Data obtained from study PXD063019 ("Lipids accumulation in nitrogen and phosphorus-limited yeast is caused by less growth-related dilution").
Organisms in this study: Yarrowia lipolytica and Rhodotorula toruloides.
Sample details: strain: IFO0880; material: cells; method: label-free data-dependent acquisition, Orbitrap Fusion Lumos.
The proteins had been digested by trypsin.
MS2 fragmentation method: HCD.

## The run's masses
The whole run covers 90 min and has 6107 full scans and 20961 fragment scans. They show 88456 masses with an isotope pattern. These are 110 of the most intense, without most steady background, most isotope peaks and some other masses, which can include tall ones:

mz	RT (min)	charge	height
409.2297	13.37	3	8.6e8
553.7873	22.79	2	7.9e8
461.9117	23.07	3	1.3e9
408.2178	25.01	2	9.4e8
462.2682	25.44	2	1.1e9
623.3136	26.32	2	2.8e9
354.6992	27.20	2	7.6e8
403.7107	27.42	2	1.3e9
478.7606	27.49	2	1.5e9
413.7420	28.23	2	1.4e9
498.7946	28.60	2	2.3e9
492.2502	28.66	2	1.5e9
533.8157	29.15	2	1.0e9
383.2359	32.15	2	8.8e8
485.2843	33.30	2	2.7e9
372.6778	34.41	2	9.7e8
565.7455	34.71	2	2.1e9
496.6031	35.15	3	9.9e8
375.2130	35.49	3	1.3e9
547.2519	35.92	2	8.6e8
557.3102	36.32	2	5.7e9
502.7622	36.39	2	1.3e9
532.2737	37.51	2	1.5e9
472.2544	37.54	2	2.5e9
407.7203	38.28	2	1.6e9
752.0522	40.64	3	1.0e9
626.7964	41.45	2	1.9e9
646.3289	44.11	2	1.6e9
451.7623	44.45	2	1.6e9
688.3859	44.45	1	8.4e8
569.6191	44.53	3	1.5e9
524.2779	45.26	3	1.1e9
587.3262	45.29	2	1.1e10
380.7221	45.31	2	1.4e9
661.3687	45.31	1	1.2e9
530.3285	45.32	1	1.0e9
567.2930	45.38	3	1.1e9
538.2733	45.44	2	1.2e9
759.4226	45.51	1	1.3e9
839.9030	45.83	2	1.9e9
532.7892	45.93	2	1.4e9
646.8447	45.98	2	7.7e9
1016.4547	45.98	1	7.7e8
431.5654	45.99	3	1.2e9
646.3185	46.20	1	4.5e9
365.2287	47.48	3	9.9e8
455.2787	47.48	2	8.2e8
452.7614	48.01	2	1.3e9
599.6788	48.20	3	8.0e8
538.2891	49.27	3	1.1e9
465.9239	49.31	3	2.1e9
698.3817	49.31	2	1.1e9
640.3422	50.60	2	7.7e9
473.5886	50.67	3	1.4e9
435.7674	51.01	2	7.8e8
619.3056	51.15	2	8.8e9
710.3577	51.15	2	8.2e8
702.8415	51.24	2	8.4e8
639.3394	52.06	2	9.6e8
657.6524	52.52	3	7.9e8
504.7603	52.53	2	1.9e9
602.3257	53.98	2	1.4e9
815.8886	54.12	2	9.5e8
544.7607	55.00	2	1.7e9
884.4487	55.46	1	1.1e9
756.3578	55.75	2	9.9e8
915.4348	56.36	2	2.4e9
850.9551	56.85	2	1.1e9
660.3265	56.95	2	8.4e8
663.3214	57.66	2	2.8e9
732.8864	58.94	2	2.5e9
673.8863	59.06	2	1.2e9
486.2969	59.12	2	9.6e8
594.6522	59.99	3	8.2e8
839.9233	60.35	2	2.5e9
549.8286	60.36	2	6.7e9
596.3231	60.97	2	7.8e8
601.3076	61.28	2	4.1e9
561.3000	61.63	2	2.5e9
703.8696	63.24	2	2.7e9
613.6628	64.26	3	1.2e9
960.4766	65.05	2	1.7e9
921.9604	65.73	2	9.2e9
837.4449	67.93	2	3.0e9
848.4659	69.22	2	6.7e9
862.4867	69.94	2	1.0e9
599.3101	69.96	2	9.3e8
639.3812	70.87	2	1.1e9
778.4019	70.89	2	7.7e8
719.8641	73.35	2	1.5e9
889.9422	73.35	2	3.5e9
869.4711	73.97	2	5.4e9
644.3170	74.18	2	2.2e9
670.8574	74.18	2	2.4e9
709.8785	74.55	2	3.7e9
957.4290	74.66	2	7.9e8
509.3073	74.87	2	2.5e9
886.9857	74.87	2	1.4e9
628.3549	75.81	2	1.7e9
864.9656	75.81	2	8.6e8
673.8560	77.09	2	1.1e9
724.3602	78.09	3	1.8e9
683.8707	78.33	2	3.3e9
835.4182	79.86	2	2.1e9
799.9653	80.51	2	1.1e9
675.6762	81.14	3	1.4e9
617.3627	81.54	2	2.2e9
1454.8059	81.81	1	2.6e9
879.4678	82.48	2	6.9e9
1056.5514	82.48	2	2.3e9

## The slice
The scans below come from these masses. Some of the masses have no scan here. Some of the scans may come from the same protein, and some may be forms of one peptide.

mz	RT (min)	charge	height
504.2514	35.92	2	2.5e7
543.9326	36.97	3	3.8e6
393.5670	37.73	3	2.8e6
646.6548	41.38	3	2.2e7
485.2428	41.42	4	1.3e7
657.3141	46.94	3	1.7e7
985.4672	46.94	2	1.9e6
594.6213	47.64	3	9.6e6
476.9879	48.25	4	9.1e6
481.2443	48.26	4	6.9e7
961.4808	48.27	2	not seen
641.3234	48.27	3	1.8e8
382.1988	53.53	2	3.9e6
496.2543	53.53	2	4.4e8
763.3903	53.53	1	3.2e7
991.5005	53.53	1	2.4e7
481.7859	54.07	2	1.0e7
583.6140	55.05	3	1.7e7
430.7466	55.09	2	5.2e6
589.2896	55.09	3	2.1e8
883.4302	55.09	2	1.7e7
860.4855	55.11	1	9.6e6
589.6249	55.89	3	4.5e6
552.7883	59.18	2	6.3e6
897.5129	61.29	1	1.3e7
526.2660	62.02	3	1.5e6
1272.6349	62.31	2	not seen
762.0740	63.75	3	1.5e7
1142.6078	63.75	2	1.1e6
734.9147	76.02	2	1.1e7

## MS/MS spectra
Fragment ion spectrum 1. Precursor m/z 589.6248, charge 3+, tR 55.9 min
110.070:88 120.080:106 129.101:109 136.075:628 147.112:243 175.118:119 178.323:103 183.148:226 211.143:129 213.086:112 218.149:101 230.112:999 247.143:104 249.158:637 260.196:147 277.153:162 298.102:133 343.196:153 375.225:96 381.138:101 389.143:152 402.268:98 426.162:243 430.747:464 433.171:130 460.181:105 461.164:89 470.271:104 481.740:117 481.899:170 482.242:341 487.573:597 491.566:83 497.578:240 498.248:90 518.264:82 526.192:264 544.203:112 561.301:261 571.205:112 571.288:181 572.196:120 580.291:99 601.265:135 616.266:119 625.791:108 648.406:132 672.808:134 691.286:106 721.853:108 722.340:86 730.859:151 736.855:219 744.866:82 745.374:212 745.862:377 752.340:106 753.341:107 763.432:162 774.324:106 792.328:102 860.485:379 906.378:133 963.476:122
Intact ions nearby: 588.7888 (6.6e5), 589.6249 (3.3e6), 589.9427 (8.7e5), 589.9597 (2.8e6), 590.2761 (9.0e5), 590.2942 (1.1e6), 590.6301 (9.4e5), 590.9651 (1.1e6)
Best match: YSHTAMTNPDFVALAK as its M+1 isotope - 99%
From: Acetolactate synthase (FGENESH: predicted gene_7.528, A0A0K3CI38)
Peaks accounted for: 110.070 [H immonium], 120.080 [F immonium], 129.101 [y1-18], 136.075 [Y immonium], 147.112 [y1], 218.149 [y2], 402.268 [y4], 430.747 [y8^2+], 648.406 [y6], 691.286 [b6], 763.432 [y7], 774.324 [b7-18], 792.328 [b7], 860.485 [y8], 906.378 [b8]

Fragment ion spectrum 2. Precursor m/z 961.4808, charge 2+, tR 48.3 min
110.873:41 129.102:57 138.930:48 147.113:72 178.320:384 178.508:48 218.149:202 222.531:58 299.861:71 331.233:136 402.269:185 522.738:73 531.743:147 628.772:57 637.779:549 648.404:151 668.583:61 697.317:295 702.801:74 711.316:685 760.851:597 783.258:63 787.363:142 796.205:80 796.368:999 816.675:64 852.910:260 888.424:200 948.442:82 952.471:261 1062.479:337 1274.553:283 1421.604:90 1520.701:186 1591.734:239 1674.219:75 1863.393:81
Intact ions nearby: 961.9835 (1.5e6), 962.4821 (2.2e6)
Best match: RYSHTAMTNPDFVALAK - 99%
From: Acetolactate synthase (FGENESH: predicted gene_7.528, A0A0K3CI38)
Peaks accounted for: 129.102 [y1-18], 147.113 [y1], 218.149 [y2], 331.233 [y3], 402.269 [y4], 522.738 [b9-18^2+], 531.743 [b9^2+], 628.772 [b11-18^2+], 637.779 [b11^2+], 648.404 [y6], 702.801 [b12-17^2+], 711.316 [b12^2+], 760.851 [b13^2+], 787.363 [b14-18^2+], 796.368 [b14^2+], 852.910 [b15^2+], 888.424 [b16^2+], 948.442 [b8], 952.471 [precursor-18^2+], 1062.479 [b9], 1274.553 [b11], 1421.604 [b12], 1520.701 [b13], 1591.734 [b14]

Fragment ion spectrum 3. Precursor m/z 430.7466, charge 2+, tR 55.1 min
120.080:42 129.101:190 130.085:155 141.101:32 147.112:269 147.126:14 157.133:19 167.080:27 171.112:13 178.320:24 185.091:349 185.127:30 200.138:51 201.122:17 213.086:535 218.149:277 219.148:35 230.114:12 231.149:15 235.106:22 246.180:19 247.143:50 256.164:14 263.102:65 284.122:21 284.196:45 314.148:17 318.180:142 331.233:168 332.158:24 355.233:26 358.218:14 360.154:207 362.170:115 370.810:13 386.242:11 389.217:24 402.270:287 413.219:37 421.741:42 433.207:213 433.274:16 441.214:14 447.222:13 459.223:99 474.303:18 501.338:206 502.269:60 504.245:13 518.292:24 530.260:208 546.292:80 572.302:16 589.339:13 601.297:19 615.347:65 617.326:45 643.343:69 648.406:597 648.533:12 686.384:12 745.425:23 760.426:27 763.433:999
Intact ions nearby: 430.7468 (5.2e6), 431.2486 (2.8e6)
Against scan 2, this peptide measures about 1061.47 Da lighter. Shared peaks include that scan's y1, y2, y3, y4 and y6. Shifted by that mass: scan 2's b11 to 213.086 (b2 here), b13 to 459.223 (b4 here), b14 to 530.260 (b5 here).
Best match: PDFVALAK - 99%
From: Acetolactate synthase (FGENESH: predicted gene_7.528, A0A0K3CI38)
Peaks accounted for: 120.080 [F immonium], 129.101 [y1-18], 130.085 [y1-17], 147.112 [y1], 157.133 [internal-AL-28], 171.112 [internal-VA], 185.091 [a2], 185.127 [internal-AL], 200.138 [y2-18], 201.122 [y2-17], 213.086 [b2], 218.149 [y2], 219.148 [internal-FV-28], 235.106 [internal-DF-28], 247.143 [internal-FV], 256.164 [internal-ALA], 263.102 [internal-DF], 284.196 [internal-VAL], 318.180 [internal-FVA], 331.233 [y3], 332.158 [a3], 355.233 [internal-VALA], 360.154 [b3], 362.170 [internal-DFV], 402.270 [y4], 421.741 [precursor-18^2+], 433.207 [internal-DFVA], 441.214 [b4-18], 459.223 [b4], 501.338 [y5], 502.269 [a5], 530.260 [b5], 615.347 [a6], 643.343 [b6], 648.406 [y6], 745.425 [y7-18], 763.433 [y7]

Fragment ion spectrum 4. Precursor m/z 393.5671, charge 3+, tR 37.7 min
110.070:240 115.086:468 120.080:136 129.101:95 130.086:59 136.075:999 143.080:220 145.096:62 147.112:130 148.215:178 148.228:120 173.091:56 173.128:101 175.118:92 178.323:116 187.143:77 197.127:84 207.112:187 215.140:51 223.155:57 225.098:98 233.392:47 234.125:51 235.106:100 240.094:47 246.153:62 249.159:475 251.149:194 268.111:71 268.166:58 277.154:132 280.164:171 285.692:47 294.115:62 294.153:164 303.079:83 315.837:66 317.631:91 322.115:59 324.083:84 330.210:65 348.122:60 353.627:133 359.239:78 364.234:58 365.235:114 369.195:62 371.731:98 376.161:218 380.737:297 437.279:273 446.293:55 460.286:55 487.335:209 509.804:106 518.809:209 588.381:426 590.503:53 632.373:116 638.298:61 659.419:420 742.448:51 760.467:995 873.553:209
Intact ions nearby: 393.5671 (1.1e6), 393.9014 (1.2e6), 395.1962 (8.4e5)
Best match: AAYLTATALRK - 99%
From: Acyl-coenzyme A oxidase (FGENESH: predicted gene_3.13, A0A0K3CES7)
Peaks accounted for: 115.086 [a2], 129.101 [y1-18], 130.086 [y1-17], 136.075 [Y immonium], 143.080 [b2], 145.096 [internal-TA-28], 147.112 [y1], 173.091 [internal-TA], 187.143 [internal-LT-28], 197.127 [internal-LT-18], 207.112 [internal-AY-28], 215.140 [internal-LT], 235.106 [internal-AY], 249.159 [internal-YL-28], 277.154 [internal-YL], 285.692 [y5-18^2+], 330.210 [y6^2+], 371.731 [y7-18^2+], 380.737 [y7^2+], 437.279 [y8^2+], 487.335 [y4], 509.804 [y9-18^2+], 518.809 [y9^2+], 588.381 [y5], 659.419 [y6], 742.448 [y7-18], 760.467 [y7], 873.553 [y8]

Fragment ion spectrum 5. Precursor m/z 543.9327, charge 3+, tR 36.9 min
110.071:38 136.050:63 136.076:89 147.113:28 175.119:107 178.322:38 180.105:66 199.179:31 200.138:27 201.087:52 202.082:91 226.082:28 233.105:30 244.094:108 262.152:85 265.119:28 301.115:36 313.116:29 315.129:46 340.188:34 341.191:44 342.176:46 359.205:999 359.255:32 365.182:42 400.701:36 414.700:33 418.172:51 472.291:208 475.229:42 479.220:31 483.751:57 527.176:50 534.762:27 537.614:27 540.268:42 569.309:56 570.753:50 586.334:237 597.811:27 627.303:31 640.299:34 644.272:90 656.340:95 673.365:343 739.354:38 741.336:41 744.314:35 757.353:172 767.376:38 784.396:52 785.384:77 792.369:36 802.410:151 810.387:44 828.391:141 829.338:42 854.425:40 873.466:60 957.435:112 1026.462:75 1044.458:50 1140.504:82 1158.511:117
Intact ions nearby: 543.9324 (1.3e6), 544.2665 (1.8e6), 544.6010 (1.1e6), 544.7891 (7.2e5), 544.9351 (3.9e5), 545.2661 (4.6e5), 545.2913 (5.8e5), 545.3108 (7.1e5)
Best match: YTH[+15.9949]PELAESNLPSR - 75%
From: Acetolactate synthase (FGENESH: predicted gene_7.528, A0A0K3CI38), if the peptide is right
Peaks accounted for: 110.071 [H immonium], 136.076 [Y immonium], 175.119 [y1], 180.105 [y3^2+], 201.087 [internal-AE], 202.082 [internal-SN], 262.152 [y2], 265.119 [b2], 340.188 [internal-PEL], 341.191 [y3-18], 342.176 [y3-17], 359.205 [y3], 414.700 [b7^2+], 418.172 [b3], 472.291 [y4], 479.220 [b8^2+], 540.268 [internal-PELAE], 569.309 [y5-17], 570.753 [b10-18^2+], 586.334 [y5], 597.811 [y11-18^2+], 627.303 [b11-18^2+], 644.272 [b5], 656.340 [y6-17], 673.365 [y6], 757.353 [b6], 784.396 [y7-18], 785.384 [y7-17], 802.410 [y7], 810.387 [b7-18], 828.391 [b7], 957.435 [b8], 1026.462 [b9-18], 1044.458 [b9], 1140.504 [b10-18], 1158.511 [b10]

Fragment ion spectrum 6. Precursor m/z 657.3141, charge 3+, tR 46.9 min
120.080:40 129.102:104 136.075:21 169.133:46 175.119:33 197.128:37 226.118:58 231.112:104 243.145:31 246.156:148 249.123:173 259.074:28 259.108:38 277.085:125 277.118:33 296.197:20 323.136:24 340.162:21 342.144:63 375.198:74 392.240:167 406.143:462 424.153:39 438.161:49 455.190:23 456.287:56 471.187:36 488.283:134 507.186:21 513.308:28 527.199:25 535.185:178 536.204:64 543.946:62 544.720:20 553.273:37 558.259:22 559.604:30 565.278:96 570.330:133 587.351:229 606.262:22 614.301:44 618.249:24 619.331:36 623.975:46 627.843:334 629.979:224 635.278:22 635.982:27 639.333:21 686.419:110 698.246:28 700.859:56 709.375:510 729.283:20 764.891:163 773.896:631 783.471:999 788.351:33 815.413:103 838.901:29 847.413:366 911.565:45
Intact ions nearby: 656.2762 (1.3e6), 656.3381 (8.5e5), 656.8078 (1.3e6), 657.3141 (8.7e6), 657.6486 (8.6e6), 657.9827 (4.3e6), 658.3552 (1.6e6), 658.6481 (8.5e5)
Best match: EFM[+15.9949]EYDNNKPVVLEAR - 99%
From: Acetolactate synthase (FGENESH: predicted gene_7.528, A0A0K3CI38)
Peaks accounted for: 120.080 [F immonium], 136.075 [Y immonium], 169.133 [internal-PV-28], 175.119 [y1], 197.128 [internal-PV], 243.145 [internal-NK], 246.156 [y2], 249.123 [a2], 259.074 [internal-M[+15.9949]E-18], 259.108 [b2-18], 277.085 [internal-M[+15.9949]E], 277.118 [b2], 296.197 [internal-PVV], 375.198 [y3], 392.240 [y7^2+], 406.143 [b3-18], 424.153 [b3], 456.287 [y8^2+], 488.283 [y4], 507.186 [internal-YDNN], 513.308 [y9^2+], 535.185 [b4-18], 565.278 [y14^3+], 570.330 [y10^2+], 587.351 [y5], 614.301 [y15^3+], 619.331 [y11-17^2+], 627.843 [y11^2+], 635.982 [precursor-64^3+], 686.419 [y6], 698.246 [b5-18], 700.859 [y12-17^2+], 709.375 [y12^2+], 764.891 [y13-18^2+], 773.896 [y13^2+], 783.471 [y7], 815.413 [y14-64^2+], 838.901 [y14-17^2+], 847.413 [y14^2+], 911.565 [y8]

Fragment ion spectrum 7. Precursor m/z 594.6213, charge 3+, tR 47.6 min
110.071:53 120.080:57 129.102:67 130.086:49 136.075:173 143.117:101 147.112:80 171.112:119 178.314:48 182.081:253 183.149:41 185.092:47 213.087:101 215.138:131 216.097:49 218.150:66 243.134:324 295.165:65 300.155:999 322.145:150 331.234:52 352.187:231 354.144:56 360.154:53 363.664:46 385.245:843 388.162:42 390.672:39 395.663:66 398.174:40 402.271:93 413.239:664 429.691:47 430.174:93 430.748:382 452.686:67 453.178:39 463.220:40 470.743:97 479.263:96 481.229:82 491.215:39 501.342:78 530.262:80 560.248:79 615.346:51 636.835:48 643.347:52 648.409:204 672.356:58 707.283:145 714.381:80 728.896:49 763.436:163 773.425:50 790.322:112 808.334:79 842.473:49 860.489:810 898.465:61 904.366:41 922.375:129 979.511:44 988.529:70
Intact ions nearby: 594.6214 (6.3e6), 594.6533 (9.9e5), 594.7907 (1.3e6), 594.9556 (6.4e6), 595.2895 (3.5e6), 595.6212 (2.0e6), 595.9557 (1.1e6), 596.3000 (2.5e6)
Relative to scan 2, the neutral mass is about 140.10 Da lighter. Recurring here: that scan's y1, y2, y3, y4 and y6. Shifted by that mass: scan 2's b8 to 808.334 (b7 here), b9 to 922.375 (b8 here).
Best match: YSHTAM[+15.9949]TNPDFVALAK - 99%
From: Acetolactate synthase (FGENESH: predicted gene_7.528, A0A0K3CI38)
Peaks accounted for: 110.071 [H immonium], 120.080 [F immonium], 129.102 [y1-18], 130.086 [y1-17], 136.075 [Y immonium], 143.117 [internal-VA-28], 147.112 [y1], 171.112 [internal-VA], 185.092 [internal-PD-28], 213.087 [internal-PD], 216.097 [internal-TN], 218.150 [y2], 331.234 [y3], 354.144 [b6^2+], 360.154 [internal-PDF], 385.245 [y4-17], 388.162 [b3], 395.663 [b7-18^2+], 402.271 [y4], 430.748 [y8^2+], 452.686 [b8-18^2+], 453.178 [b8-17^2+], 501.342 [y5], 530.262 [internal-PDFVA], 560.248 [b5], 643.347 [internal-PDFVAL], 648.409 [y6], 707.283 [b6], 763.436 [y7], 790.322 [b7-18], 808.334 [b7], 842.473 [y8-18], 860.489 [y8], 904.366 [b8-18], 922.375 [b8]

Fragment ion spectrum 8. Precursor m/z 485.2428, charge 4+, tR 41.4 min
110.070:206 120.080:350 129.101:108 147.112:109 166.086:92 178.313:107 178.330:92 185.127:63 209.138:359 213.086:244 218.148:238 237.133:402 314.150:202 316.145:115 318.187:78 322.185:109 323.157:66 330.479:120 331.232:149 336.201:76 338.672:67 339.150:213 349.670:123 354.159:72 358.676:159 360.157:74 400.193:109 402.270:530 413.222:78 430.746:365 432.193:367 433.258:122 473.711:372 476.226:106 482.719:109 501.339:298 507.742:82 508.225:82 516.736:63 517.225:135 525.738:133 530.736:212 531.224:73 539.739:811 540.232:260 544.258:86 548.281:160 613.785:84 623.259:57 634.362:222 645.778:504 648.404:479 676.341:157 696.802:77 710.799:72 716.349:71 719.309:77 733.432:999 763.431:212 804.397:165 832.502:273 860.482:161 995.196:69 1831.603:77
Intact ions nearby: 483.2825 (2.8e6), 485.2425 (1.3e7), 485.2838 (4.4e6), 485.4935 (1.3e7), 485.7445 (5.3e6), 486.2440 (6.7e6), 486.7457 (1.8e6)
Relative to scan 2, the neutral mass is about 16.00 Da heavier. Recurring here: that scan's y1, y2, y3, y4 and y6. Shifted by that mass, divided by the ion's charge: scan 2's b9^2+ to 539.739, b11^2+ to 645.778, b12^2+ to 719.309.
Best match: RYSHTAM[+15.9949]TNPDFVALAK - 99%
From: Acetolactate synthase (FGENESH: predicted gene_7.528, A0A0K3CI38)
Peaks accounted for: 110.070 [H immonium], 120.080 [F immonium], 129.101 [y1-18], 147.112 [y1], 185.127 [internal-AL], 213.086 [internal-PD], 218.148 [y2], 314.150 [b5-18^2+], 323.157 [b5^2+], 331.232 [y3], 349.670 [b6-18^2+], 358.676 [b6^2+], 360.157 [b9^3+], 402.270 [y4], 430.746 [y8^2+], 432.193 [b7^2+], 473.711 [b8-18^2+], 482.719 [b8^2+], 501.339 [y5], 530.736 [b9-18^2+], 531.224 [b9-17^2+], 539.739 [b9^2+], 544.258 [b4], 645.778 [b11^2+], 648.404 [y6], 710.799 [b12-17^2+], 716.349 [b6], 719.309 [b12^2+], 763.431 [y7], 860.482 [y8]

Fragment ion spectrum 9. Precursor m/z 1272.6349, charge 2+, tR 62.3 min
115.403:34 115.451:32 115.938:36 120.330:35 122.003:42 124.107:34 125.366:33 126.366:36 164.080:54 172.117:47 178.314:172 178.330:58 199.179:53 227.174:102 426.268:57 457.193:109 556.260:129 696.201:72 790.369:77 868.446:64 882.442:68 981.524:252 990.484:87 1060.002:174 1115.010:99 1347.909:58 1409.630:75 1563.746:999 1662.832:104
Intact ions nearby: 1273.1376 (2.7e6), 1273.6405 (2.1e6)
Best match: LLAQPTEEVPGGSFQSLQNANTSR - 90%
From: RHTO0S08e08636g1_1 (RHTO0S_08e08636g, A0A061B7V2)
Peaks accounted for: 199.179 [a2], 227.174 [b2], 426.268 [b4], 457.193 [internal-PTEE], 556.260 [internal-PTEEV], 790.369 [y7], 882.442 [b8], 981.524 [b9], 990.484 [y9], 1060.002 [y20^2+], 1115.010 [y21-18^2+], 1563.746 [y15], 1662.832 [y16]

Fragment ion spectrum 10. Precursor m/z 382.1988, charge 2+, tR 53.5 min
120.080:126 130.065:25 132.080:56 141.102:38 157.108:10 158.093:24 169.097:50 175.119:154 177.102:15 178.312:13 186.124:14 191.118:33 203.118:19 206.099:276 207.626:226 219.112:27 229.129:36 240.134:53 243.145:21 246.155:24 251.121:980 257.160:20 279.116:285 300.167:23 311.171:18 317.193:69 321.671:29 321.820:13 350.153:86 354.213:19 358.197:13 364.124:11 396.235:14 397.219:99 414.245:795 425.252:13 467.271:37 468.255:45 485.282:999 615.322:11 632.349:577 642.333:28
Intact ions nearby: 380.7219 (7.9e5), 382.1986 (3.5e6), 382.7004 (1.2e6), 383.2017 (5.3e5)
Best match: MFAPAAR - 99%
From: Acetolactate synthase (FGENESH: predicted gene_7.528, A0A0K3CI38)
Peaks accounted for: 120.080 [F immonium], 141.102 [internal-AP-28], 157.108 [y1-18], 158.093 [y1-17], 169.097 [internal-AP], 175.119 [y1], 191.118 [internal-FA-28], 207.626 [y4^2+], 219.112 [internal-FA], 229.129 [y2-17], 240.134 [internal-APA], 243.145 [y5^2+], 246.155 [y2], 251.121 [a2], 279.116 [b2], 300.167 [y3-17], 311.171 [internal-APAA], 317.193 [y3], 350.153 [b3], 396.235 [y4-18], 397.219 [y4-17], 414.245 [y4], 468.255 [y5-17], 485.282 [y5], 615.322 [y6-17], 632.349 [y6]

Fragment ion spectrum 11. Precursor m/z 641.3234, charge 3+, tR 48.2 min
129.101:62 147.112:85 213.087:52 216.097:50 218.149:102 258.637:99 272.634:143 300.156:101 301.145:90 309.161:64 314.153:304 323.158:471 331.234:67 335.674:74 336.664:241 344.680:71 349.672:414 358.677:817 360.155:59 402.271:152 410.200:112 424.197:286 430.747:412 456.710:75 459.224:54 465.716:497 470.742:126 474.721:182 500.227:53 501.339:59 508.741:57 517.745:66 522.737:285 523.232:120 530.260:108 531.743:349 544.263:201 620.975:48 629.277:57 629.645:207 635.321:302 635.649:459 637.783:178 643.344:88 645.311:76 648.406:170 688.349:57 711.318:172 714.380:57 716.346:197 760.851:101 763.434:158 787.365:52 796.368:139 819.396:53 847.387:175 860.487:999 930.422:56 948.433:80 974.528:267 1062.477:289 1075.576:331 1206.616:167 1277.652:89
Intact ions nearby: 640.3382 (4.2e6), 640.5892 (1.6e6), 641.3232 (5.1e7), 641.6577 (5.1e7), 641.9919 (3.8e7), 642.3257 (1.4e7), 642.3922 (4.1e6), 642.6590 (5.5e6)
Same neutral mass as scan 2, at another charge and at about the same time. Shared peaks include that scan's b12^2+, b13^2+, b14^2+, y1, y2, y3, y4 and y6.
Best match: RYSHTAMTNPDFVALAK - 99%
From: Acetolactate synthase (FGENESH: predicted gene_7.528, A0A0K3CI38)
Peaks accounted for: 129.101 [y1-18], 147.112 [y1], 213.087 [internal-PD], 216.097 [internal-TN], 218.149 [y2], 272.634 [b4^2+], 314.153 [b5-18^2+], 323.158 [b5^2+], 331.234 [y3], 349.672 [b6-18^2+], 358.677 [b6^2+], 360.155 [internal-PDF], 402.271 [y4], 424.197 [b7^2+], 430.747 [y8^2+], 459.224 [internal-PDFV], 465.716 [b8-18^2+], 474.721 [b8^2+], 501.339 [y5], 522.737 [b9-18^2+], 523.232 [b9-17^2+], 530.260 [internal-PDFVA], 531.743 [b9^2+], 544.263 [b4], 635.321 [precursor-18^3+], 635.649 [precursor-17^3+], 637.783 [b11^2+], 643.344 [internal-PDFVAL], 645.311 [b5], 648.406 [y6], 688.349 [a6], 711.318 [b12^2+], 716.346 [b6], 760.851 [b13^2+], 763.434 [y7], 787.365 [b14-18^2+], 796.368 [b14^2+], 819.396 [a7], 847.387 [b7], 860.487 [y8], 930.422 [b8-18], 948.433 [b8], 974.528 [y9], 1062.477 [b9], 1075.576 [y10], 1206.616 [y11], 1277.652 [y12]

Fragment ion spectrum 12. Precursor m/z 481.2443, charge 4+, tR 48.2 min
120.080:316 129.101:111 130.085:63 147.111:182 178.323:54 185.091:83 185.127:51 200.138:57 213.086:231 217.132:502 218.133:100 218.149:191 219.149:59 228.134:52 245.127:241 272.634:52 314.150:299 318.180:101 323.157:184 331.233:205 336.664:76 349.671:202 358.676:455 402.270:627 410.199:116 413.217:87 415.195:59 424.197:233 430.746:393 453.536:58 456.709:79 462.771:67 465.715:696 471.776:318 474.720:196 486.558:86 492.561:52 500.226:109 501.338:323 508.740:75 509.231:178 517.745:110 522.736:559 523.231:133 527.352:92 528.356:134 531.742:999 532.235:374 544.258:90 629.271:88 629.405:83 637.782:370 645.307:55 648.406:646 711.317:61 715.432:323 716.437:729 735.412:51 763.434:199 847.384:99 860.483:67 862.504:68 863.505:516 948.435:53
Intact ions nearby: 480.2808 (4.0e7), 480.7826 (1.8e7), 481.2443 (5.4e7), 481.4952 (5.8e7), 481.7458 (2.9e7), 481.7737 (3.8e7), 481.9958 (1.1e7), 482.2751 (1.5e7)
The same neutral mass as scan 11, at another charge and at about the same time. Recurring here: that scan's y2, y3, y4, y5, y6, y7, y8 and y8^2+.
Best match: RYSHTAMTNPDFVALAK - 99%
From: Acetolactate synthase (FGENESH: predicted gene_7.528, A0A0K3CI38)
Peaks accounted for: 120.080 [F immonium], 129.101 [y1-18], 130.085 [y1-17], 147.111 [y1], 185.091 [internal-PD-28], 185.127 [internal-AL], 200.138 [y2-18], 213.086 [internal-PD], 218.149 [y2], 272.634 [b4^2+], 314.150 [b5-18^2+], 318.180 [internal-FVA], 323.157 [b5^2+], 331.233 [y3], 349.671 [b6-18^2+], 358.676 [b6^2+], 402.270 [y4], 415.195 [b7-18^2+], 424.197 [b7^2+], 430.746 [y8^2+], 465.715 [b8-18^2+], 474.720 [b8^2+], 501.338 [y5], 522.736 [b9-18^2+], 523.231 [b9-17^2+], 531.742 [b9^2+], 544.258 [b4], 629.271 [b11-17^2+], 637.782 [b11^2+], 645.307 [b5], 648.406 [y6], 711.317 [b12^2+], 763.434 [y7], 847.384 [b7], 860.483 [y8], 948.435 [b8]

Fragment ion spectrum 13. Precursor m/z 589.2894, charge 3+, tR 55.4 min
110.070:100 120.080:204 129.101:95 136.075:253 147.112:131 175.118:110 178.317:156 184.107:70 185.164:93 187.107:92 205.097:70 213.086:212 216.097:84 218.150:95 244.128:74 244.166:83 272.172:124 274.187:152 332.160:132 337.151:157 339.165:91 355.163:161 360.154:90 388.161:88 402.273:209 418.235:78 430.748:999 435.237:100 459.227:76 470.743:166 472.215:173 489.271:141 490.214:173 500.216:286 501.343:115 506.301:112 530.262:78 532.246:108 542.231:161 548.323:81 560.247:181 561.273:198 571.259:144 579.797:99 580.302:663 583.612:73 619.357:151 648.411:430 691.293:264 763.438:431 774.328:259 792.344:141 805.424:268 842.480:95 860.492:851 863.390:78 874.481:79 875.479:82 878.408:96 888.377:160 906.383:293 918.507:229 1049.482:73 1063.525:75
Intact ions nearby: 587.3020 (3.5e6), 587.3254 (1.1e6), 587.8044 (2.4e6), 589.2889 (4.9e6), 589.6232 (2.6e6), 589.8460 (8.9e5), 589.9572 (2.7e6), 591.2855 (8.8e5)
Compared with scan 7, the neutral mass is about 16.00 Da lighter. Recurring here: that scan's y1, y2, y4, y5, y6, y7, y8 and y8^2+. Moved by the same mass: that scan's b6 to 691.293, b7 to 792.344, b8 to 906.383.
Best match: YSHTAMTNPDFVALAK - 99%
From: Acetolactate synthase (FGENESH: predicted gene_7.528, A0A0K3CI38)
Peaks accounted for: 110.070 [H immonium], 120.080 [F immonium], 129.101 [y1-18], 136.075 [Y immonium], 147.112 [y1], 213.086 [internal-PD], 216.097 [internal-TN], 218.150 [y2], 360.154 [internal-PDF], 388.161 [b3], 402.273 [y4], 430.748 [y8^2+], 459.227 [internal-PDFV], 501.343 [y5], 530.262 [internal-PDFVA], 542.231 [b5-18], 560.247 [b5], 583.612 [precursor-17^3+], 648.411 [y6], 691.293 [b6], 763.438 [y7], 774.328 [b7-18], 792.344 [b7], 842.480 [y8-18], 860.492 [y8], 888.377 [b8-18], 906.383 [b8]

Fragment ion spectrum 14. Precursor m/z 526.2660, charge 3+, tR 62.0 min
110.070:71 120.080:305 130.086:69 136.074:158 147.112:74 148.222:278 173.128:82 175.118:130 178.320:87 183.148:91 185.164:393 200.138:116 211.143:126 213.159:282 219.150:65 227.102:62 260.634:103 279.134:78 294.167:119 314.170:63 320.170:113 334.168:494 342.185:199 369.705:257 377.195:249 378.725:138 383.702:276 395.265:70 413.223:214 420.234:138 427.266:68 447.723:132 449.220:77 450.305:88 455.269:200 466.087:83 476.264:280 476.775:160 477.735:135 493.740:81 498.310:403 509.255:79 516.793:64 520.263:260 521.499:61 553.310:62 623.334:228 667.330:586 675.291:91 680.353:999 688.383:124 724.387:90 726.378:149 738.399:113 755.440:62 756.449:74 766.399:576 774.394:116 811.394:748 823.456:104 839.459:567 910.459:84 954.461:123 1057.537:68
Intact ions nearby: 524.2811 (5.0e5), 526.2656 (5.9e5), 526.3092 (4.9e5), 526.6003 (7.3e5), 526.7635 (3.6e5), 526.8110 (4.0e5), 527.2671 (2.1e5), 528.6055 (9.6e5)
Best match: RHPEFVMGFVAMR - 99%
From: Orotidine 5'-phosphate decarboxylase (FGENESH: predicted gene_2.190, A0A0K3C9F3)
Peaks accounted for: 110.070 [H immonium], 120.080 [F immonium], 175.118 [y1], 227.102 [internal-PE], 260.634 [b4^2+], 294.167 [b2], 334.168 [b5^2+], 377.195 [y3], 383.702 [b6^2+], 449.220 [b7^2+], 476.264 [y4], 477.735 [b8^2+], 520.263 [b4], 623.334 [y5], 667.330 [b5], 680.353 [y6], 738.399 [a6], 766.399 [b6], 811.394 [y7], 910.459 [y8], 954.461 [b8], 1057.537 [y9]

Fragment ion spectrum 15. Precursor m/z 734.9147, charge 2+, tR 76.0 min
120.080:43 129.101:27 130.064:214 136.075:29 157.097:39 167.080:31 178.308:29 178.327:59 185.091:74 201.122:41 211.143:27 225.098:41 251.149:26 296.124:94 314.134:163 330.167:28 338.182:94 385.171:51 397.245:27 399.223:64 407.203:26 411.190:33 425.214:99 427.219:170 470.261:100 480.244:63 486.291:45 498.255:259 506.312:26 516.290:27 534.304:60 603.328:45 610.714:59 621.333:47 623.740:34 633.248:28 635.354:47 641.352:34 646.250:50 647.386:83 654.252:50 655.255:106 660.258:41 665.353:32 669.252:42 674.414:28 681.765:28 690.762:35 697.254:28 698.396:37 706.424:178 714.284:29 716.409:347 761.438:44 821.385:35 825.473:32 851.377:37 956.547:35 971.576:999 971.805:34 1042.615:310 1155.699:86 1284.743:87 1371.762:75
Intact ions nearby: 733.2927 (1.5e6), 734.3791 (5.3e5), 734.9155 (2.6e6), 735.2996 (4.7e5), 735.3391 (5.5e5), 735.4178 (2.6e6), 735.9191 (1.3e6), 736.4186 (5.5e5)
Best match: PSELAPLSTLELAK - 99%
From: BY PROTMAP: gi|472586137|gb|EMS23665.1| aldehyde dehydrogenase [Rhodosporidium toruloides NP11] gi|647397778|emb|CDR41031.1| RHTO0S05e10990g1_1 [Rhodosporidium toruloides] (FGENESH: predicted gene_12.316, A0A0K3CPB6)
Peaks accounted for: 129.101 [y1-18], 157.097 [a2], 167.080 [b2-18], 185.091 [b2], 201.122 [y2-17], 211.143 [internal-PL], 296.124 [b3-18], 314.134 [b3], 330.167 [internal-SEL], 399.223 [a4], 427.219 [b4], 470.261 [a5], 480.244 [b5-18], 486.291 [y9^2+], 498.255 [b5], 641.352 [internal-PLSTLE], 674.414 [y6], 761.438 [y7], 971.576 [y9], 1042.615 [y10], 1155.699 [y11], 1284.743 [y12], 1371.762 [y13]

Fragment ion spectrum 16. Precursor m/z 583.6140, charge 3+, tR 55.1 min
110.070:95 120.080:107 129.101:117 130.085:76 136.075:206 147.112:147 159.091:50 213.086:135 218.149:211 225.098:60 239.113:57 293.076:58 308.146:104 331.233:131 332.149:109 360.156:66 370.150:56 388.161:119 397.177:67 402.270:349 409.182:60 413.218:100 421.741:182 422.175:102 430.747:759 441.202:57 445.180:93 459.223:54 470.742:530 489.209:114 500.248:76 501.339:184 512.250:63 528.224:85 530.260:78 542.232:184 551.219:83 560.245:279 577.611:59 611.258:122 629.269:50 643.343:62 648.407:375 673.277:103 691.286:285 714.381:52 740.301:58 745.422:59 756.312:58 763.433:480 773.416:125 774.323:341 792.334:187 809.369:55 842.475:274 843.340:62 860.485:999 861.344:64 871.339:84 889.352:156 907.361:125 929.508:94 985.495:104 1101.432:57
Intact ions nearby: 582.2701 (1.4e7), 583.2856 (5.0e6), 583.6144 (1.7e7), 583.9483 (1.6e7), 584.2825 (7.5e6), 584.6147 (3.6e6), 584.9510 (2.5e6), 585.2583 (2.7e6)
Compared with scan 13, this peptide measures about 17.03 Da lighter. Recurring here: scan 13's y1, y2, y4, y5, y6, y7, y8 and y8^2+. Shifted by that mass: scan 13's b8 to 889.352.
Best match: YSHTAMTN[-17.0265]PDFVALAK - 90%
From: Acetolactate synthase (FGENESH: predicted gene_7.528, A0A0K3CI38)
Peaks accounted for: 110.070 [H immonium], 120.080 [F immonium], 129.101 [y1-18], 130.085 [y1-17], 136.075 [Y immonium], 147.112 [y1], 213.086 [internal-PD], 218.149 [y2], 225.098 [internal-SH], 239.113 [internal-HT], 331.233 [y3], 360.156 [internal-PDF], 370.150 [b3-18], 388.161 [b3], 402.270 [y4], 421.741 [y8-18^2+], 430.747 [y8^2+], 445.180 [b8^2+], 459.223 [internal-PDFV], 470.742 [y9-17^2+], 489.209 [b4], 500.248 [y14^3+], 501.339 [y5], 530.260 [internal-PDFVA], 542.232 [b5-18], 551.219 [b10^2+], 560.245 [b5], 577.611 [precursor-18^3+], 643.343 [internal-PDFVAL], 648.407 [y6], 673.277 [b6-18], 691.286 [b6], 745.422 [y7-18], 763.433 [y7], 774.323 [b7-18], 792.334 [b7], 842.475 [y8-18], 860.485 [y8], 871.339 [b8-18], 889.352 [b8], 1101.432 [b10]

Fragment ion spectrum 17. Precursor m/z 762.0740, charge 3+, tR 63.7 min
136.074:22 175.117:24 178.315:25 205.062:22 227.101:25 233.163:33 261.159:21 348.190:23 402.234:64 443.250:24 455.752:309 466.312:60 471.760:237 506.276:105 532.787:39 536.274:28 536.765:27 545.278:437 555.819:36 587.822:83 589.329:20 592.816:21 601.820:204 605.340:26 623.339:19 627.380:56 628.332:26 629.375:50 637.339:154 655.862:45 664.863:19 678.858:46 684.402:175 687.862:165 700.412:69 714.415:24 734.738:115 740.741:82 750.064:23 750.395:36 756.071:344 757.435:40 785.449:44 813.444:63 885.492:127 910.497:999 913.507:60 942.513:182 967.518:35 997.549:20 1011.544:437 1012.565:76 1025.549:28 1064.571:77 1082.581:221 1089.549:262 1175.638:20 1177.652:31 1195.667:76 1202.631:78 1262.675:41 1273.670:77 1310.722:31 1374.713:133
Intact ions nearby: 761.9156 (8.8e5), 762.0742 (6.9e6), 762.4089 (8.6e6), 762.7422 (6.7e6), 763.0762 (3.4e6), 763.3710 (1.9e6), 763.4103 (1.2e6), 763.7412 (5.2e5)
Best match: RPVIYAGQGM[+15.9949]LATPEGPELLR - 99%
From: Acetolactate synthase (FGENESH: predicted gene_7.528, A0A0K3CI38)
Peaks accounted for: 136.074 [Y immonium], 175.117 [y1], 205.062 [internal-GM[+15.9949]], 227.101 [internal-PE], 348.190 [internal-IYA], 443.250 [b8^2+], 455.752 [y8^2+], 466.312 [b4], 471.760 [b9^2+], 506.276 [y9^2+], 532.787 [y10-18^2+], 536.274 [b10-18^2+], 536.765 [b10-17^2+], 545.278 [b10^2+], 589.329 [y11-18^2+], 592.816 [b11-18^2+], 601.820 [b11^2+], 627.380 [y5], 628.332 [b12-18^2+], 629.375 [b5], 637.339 [b12^2+], 678.858 [b13-18^2+], 684.402 [y6], 687.862 [b13^2+], 700.412 [b6], 740.741 [precursor-64^3+], 756.071 [precursor-18^3+], 757.435 [b7], 813.444 [y7], 885.492 [b8], 910.497 [y8], 942.513 [b9], 1011.544 [y9], 1025.549 [b10-64], 1082.581 [y10], 1089.549 [b10], 1177.652 [y11-18], 1195.667 [y11], 1202.631 [b11], 1273.670 [b12], 1310.722 [b13-64], 1374.713 [b13]

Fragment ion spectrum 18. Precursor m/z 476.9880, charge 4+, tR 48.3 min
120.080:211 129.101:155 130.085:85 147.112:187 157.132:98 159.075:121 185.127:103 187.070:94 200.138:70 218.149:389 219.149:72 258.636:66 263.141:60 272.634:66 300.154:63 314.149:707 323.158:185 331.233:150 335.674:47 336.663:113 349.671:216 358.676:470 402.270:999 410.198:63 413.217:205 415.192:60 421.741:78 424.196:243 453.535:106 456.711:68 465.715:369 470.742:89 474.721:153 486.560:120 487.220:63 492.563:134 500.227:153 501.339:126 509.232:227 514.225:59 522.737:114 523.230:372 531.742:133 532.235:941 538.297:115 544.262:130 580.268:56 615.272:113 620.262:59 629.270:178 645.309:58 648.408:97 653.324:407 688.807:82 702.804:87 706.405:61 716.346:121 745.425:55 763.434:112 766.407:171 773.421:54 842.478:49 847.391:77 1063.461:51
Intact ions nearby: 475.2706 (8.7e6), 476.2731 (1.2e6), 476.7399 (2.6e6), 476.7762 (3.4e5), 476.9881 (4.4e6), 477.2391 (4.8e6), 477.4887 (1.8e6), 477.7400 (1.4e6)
Against scan 2, this peptide measures about 17.02 Da lighter. Recurring here: that scan's y1, y2, y3, y4 and y6. Shifted by that mass, divided by the ion's charge: scan 2's b9^2+ to 523.230, b11^2+ to 629.270, b12^2+ to 702.804.
Best match: RYSHTAMTN[-17.0265]PDFVALAK - 75%
From: Acetolactate synthase (FGENESH: predicted gene_7.528, A0A0K3CI38), if the peptide is right
Peaks accounted for: 120.080 [F immonium], 129.101 [y1-18], 130.085 [y1-17], 147.112 [y1], 157.132 [internal-AL-28], 185.127 [internal-AL], 200.138 [y2-18], 218.149 [y2], 272.634 [b4^2+], 314.149 [b5-18^2+], 323.158 [b5^2+], 331.233 [y3], 349.671 [b6-18^2+], 358.676 [b6^2+], 402.270 [y4], 415.192 [b7-18^2+], 421.741 [y8-18^2+], 424.196 [b7^2+], 465.715 [b8-18^2+], 470.742 [y9-17^2+], 474.721 [b8^2+], 501.339 [y5], 514.225 [b9-18^2+], 523.230 [b9^2+], 544.262 [b4], 620.262 [b11-18^2+], 629.270 [b11^2+], 645.309 [b5], 648.408 [y6], 702.804 [b12^2+], 716.346 [b6], 745.425 [y7-18], 763.434 [y7], 842.478 [y8-18], 847.391 [b7]

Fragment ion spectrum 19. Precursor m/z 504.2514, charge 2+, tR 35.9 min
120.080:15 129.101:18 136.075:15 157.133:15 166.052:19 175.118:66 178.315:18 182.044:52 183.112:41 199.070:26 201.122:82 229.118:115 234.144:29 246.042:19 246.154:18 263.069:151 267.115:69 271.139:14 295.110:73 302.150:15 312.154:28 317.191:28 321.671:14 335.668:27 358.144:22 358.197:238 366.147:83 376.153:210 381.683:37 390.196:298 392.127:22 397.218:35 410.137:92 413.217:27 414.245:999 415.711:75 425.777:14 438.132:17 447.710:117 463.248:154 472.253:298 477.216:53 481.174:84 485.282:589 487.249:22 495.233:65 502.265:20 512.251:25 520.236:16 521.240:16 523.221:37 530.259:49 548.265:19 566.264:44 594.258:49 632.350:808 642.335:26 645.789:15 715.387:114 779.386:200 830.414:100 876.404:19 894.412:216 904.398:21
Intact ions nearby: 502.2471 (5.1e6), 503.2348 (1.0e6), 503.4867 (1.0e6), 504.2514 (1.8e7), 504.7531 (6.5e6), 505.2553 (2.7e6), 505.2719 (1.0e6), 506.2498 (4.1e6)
Compared with scan 10, the neutral mass is about 244.11 Da heavier. Recurring here: scan 10's y1, y2, y3, y4, y5 and y6. Moved by the same mass: scan 10's b2 to 523.221 (b4 here), b3 to 594.258 (b5 here).
Best match: LDM[+15.9949]FAPAAR - 99%
From: Acetolactate synthase (FGENESH: predicted gene_7.528, A0A0K3CI38)
Peaks accounted for: 120.080 [F immonium], 175.118 [y1], 201.122 [a2], 229.118 [b2], 246.154 [y2], 263.069 [internal-DM[+15.9949]], 267.115 [internal-M[+15.9949]F-28], 295.110 [internal-M[+15.9949]F], 312.154 [b3-64], 317.191 [y3], 358.144 [b3-18], 358.197 [y7-64^2+], 366.147 [internal-M[+15.9949]FA], 376.153 [b3], 381.683 [y7-17^2+], 390.196 [y7^2+], 397.218 [y4-17], 410.137 [internal-DM[+15.9949]F], 414.245 [y4], 415.711 [y8-64^2+], 447.710 [y8^2+], 472.253 [precursor-64^2+], 481.174 [internal-DM[+15.9949]FA], 485.282 [y5], 523.221 [b4], 530.259 [b5-64], 566.264 [a5], 594.258 [b5], 632.350 [y6], 715.387 [y7-64], 779.386 [y7], 830.414 [y8-64], 876.404 [y8-18], 894.412 [y8]

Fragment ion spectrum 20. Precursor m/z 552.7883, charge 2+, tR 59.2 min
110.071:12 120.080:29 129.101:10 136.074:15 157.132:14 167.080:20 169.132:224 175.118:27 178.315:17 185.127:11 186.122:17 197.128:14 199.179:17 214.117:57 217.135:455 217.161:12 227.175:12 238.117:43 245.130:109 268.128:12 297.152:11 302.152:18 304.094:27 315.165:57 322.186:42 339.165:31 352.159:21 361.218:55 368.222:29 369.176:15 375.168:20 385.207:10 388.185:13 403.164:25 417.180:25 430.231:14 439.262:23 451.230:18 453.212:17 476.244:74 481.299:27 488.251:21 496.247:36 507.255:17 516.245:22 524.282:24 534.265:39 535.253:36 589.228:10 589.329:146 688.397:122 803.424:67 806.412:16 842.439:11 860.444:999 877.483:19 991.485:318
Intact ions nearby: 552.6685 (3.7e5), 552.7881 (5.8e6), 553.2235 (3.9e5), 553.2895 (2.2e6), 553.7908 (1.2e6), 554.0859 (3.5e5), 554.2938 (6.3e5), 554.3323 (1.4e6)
Best match: IMGDVLDSVR - 99%
From: Acetolactate synthase (FGENESH: predicted gene_7.528, A0A0K3CI38)
Peaks accounted for: 175.118 [y1], 217.135 [a2], 245.130 [b2], 302.152 [b3], 304.094 [internal-MGD], 361.218 [y3], 385.207 [internal-GDVL], 403.164 [internal-MGDV], 417.180 [b4], 476.244 [y4], 488.251 [a5], 496.247 [y9^2+], 516.245 [b5], 589.329 [y5], 688.397 [y6], 803.424 [y7], 842.439 [y8-18], 860.444 [y8], 991.485 [y9]

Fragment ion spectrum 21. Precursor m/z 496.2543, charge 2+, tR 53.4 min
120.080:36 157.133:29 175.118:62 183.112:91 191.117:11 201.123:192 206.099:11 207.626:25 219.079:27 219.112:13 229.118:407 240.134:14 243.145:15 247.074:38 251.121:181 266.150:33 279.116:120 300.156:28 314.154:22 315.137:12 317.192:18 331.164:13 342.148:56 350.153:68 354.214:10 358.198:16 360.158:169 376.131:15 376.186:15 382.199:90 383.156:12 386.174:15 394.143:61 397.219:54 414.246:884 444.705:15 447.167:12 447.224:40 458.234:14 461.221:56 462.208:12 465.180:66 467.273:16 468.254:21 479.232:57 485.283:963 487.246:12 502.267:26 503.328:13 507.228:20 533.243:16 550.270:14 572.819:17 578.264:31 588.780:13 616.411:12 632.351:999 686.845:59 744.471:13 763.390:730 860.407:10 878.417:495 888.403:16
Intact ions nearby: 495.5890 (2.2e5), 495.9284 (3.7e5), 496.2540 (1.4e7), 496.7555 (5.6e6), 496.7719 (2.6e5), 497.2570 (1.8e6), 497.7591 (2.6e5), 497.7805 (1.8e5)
Compared with scan 19, the neutral mass is about 15.99 Da lighter. Recurring here: that scan's b2, y1, y3, y4, y5 and y6. Moved by the same mass, divided by the ion's charge: that scan's b3 to 360.158, b4 to 507.228, b5 to 578.264, y7 to 763.390, y7^2+ to 382.199.
Best match: LDMFAPAAR - 99%
From: Acetolactate synthase (FGENESH: predicted gene_7.528, A0A0K3CI38)
Peaks accounted for: 120.080 [F immonium], 175.118 [y1], 191.117 [internal-FA-28], 201.123 [a2], 207.626 [y4^2+], 219.079 [internal-DM-28], 219.112 [internal-FA], 229.118 [b2], 240.134 [internal-APA], 243.145 [y5^2+], 247.074 [internal-DM], 251.121 [internal-MF-28], 279.116 [internal-MF], 317.192 [y3], 342.148 [b3-18], 350.153 [internal-MFA], 360.158 [b3], 382.199 [y7^2+], 394.143 [internal-DMF], 397.219 [y4-17], 414.246 [y4], 465.180 [internal-DMFA], 468.254 [y5-17], 479.232 [a4], 485.283 [y5], 487.246 [precursor-18^2+], 507.228 [b4], 550.270 [a5], 578.264 [b5], 632.351 [y6], 763.390 [y7], 860.407 [y8-18], 878.417 [y8]

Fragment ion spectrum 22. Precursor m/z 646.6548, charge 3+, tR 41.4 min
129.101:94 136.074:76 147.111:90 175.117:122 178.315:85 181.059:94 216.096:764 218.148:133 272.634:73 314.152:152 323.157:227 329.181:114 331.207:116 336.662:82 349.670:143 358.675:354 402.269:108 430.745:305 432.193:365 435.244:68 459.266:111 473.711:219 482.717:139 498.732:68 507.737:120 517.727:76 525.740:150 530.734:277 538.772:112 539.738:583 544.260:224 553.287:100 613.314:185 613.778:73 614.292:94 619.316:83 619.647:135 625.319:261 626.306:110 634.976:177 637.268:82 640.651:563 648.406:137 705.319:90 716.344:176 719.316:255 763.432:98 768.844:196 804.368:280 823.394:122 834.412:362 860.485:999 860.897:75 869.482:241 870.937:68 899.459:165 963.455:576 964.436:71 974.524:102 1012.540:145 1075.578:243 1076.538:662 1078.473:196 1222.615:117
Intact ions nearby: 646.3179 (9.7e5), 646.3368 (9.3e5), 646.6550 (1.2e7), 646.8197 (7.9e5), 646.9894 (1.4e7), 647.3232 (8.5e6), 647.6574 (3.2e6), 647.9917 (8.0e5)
The same neutral mass as scan 8, at another charge and at about the same time. Recurring here: that scan's b12^2+, y1, y2, y4, y6, y7, y8 and y8^2+.
Best match: RYSHTAM[+15.9949]TNPDFVALAK - 99%
From: Acetolactate synthase (FGENESH: predicted gene_7.528, A0A0K3CI38)
Peaks accounted for: 129.101 [y1-18], 136.074 [Y immonium], 147.111 [y1], 216.096 [internal-TN], 218.148 [y2], 272.634 [b4^2+], 314.152 [b5-18^2+], 323.157 [b5^2+], 349.670 [b6-18^2+], 358.675 [b6^2+], 402.269 [y4], 430.745 [y8^2+], 432.193 [b7^2+], 473.711 [b8-18^2+], 482.717 [b8^2+], 530.734 [b9-18^2+], 539.738 [b9^2+], 544.260 [b4], 625.319 [precursor-64^3+], 637.268 [b11-17^2+], 640.651 [precursor-18^3+], 648.406 [y6], 716.344 [b6], 719.316 [b12^2+], 763.432 [y7], 768.844 [b13^2+], 804.368 [b14^2+], 860.485 [y8], 860.897 [b15^2+], 964.436 [b8], 974.524 [y9], 1075.578 [y10], 1078.473 [b9], 1222.615 [y11]

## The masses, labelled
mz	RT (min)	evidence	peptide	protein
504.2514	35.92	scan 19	LDM[+15.9949]FAPAAR	Acetolactate synthase (A0A0K3CI38)
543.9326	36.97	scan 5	YTH[+15.9949]PELAESNLPSR (uncertain)	Acetolactate synthase (A0A0K3CI38), if the peptide is right
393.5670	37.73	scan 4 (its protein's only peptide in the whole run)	AAYLTATALRK	Acyl-coenzyme A oxidase (A0A0K3CES7) (rests on one peptide)
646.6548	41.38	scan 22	RYSHTAM[+15.9949]TNPDFVALAK	Acetolactate synthase (A0A0K3CI38)
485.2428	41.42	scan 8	RYSHTAM[+15.9949]TNPDFVALAK	Acetolactate synthase (A0A0K3CI38)
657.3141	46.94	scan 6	EFM[+15.9949]EYDNNKPVVLEAR	Acetolactate synthase (A0A0K3CI38)
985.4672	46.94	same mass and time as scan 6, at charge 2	EFM[+15.9949]EYDNNKPVVLEAR	Acetolactate synthase (A0A0K3CI38)
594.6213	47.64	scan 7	YSHTAM[+15.9949]TNPDFVALAK	Acetolactate synthase (A0A0K3CI38)
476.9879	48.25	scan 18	RYSHTAMTN[-17.0265]PDFVALAK (uncertain)	Acetolactate synthase (A0A0K3CI38), if the peptide is right
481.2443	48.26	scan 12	RYSHTAMTNPDFVALAK	Acetolactate synthase (A0A0K3CI38)
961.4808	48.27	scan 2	RYSHTAMTNPDFVALAK	Acetolactate synthase (A0A0K3CI38)
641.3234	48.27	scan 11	RYSHTAMTNPDFVALAK	Acetolactate synthase (A0A0K3CI38)
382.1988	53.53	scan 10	MFAPAAR	Acetolactate synthase (A0A0K3CI38)
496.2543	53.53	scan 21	LDMFAPAAR	Acetolactate synthase (A0A0K3CI38)
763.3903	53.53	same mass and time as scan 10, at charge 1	MFAPAAR	Acetolactate synthase (A0A0K3CI38)
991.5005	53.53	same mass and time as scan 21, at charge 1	LDMFAPAAR	Acetolactate synthase (A0A0K3CI38)
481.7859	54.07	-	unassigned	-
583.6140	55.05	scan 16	YSHTAMTN[-17.0265]PDFVALAK	Acetolactate synthase (A0A0K3CI38)
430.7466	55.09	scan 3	PDFVALAK	Acetolactate synthase (A0A0K3CI38)
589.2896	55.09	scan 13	YSHTAMTNPDFVALAK	Acetolactate synthase (A0A0K3CI38)
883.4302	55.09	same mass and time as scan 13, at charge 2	YSHTAMTNPDFVALAK	Acetolactate synthase (A0A0K3CI38)
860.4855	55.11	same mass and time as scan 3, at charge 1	PDFVALAK	Acetolactate synthase (A0A0K3CI38)
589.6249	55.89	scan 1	YSHTAMTNPDFVALAK as its M+1 isotope	Acetolactate synthase (A0A0K3CI38)
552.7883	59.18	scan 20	IMGDVLDSVR	Acetolactate synthase (A0A0K3CI38)
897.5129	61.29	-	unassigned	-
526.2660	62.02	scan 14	RHPEFVMGFVAMR	Orotidine 5'-phosphate decarboxylase (A0A0K3C9F3)
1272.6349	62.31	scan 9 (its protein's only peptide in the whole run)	LLAQPTEEVPGGSFQSLQNANTSR	RHTO0S08e08636g1_1 (A0A061B7V2) (rests on one peptide)
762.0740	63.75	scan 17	RPVIYAGQGM[+15.9949]LATPEGPELLR	Acetolactate synthase (A0A0K3CI38)
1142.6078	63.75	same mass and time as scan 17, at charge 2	RPVIYAGQGM[+15.9949]LATPEGPELLR	Acetolactate synthase (A0A0K3CI38)
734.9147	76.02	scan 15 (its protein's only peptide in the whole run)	PSELAPLSTLELAK	BY PROTMAP: gi|472586137|gb|EMS23665.1| aldehyde dehydrogenase [Rhodosporidium toruloides NP11] gi|647397778|emb|CDR41031.1| RHTO0S05e10990g1_1 [Rhodosporidium toruloides] (A0A0K3CPB6) (rests on one peptide)

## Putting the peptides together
- Scans 1, 2, 3, 6, 7, 8, 10, 11, 12, 13, 16, 17, 19, 20, 21 and 22: 8 peptides of Acetolactate synthase (FGENESH: predicted gene_7.528, A0A0K3CI38). These scans cover residues 317-337, 402-410, 440-449, 615-631 and 652-667 of its 702 residues. Scans 5 and 18 may belong here too.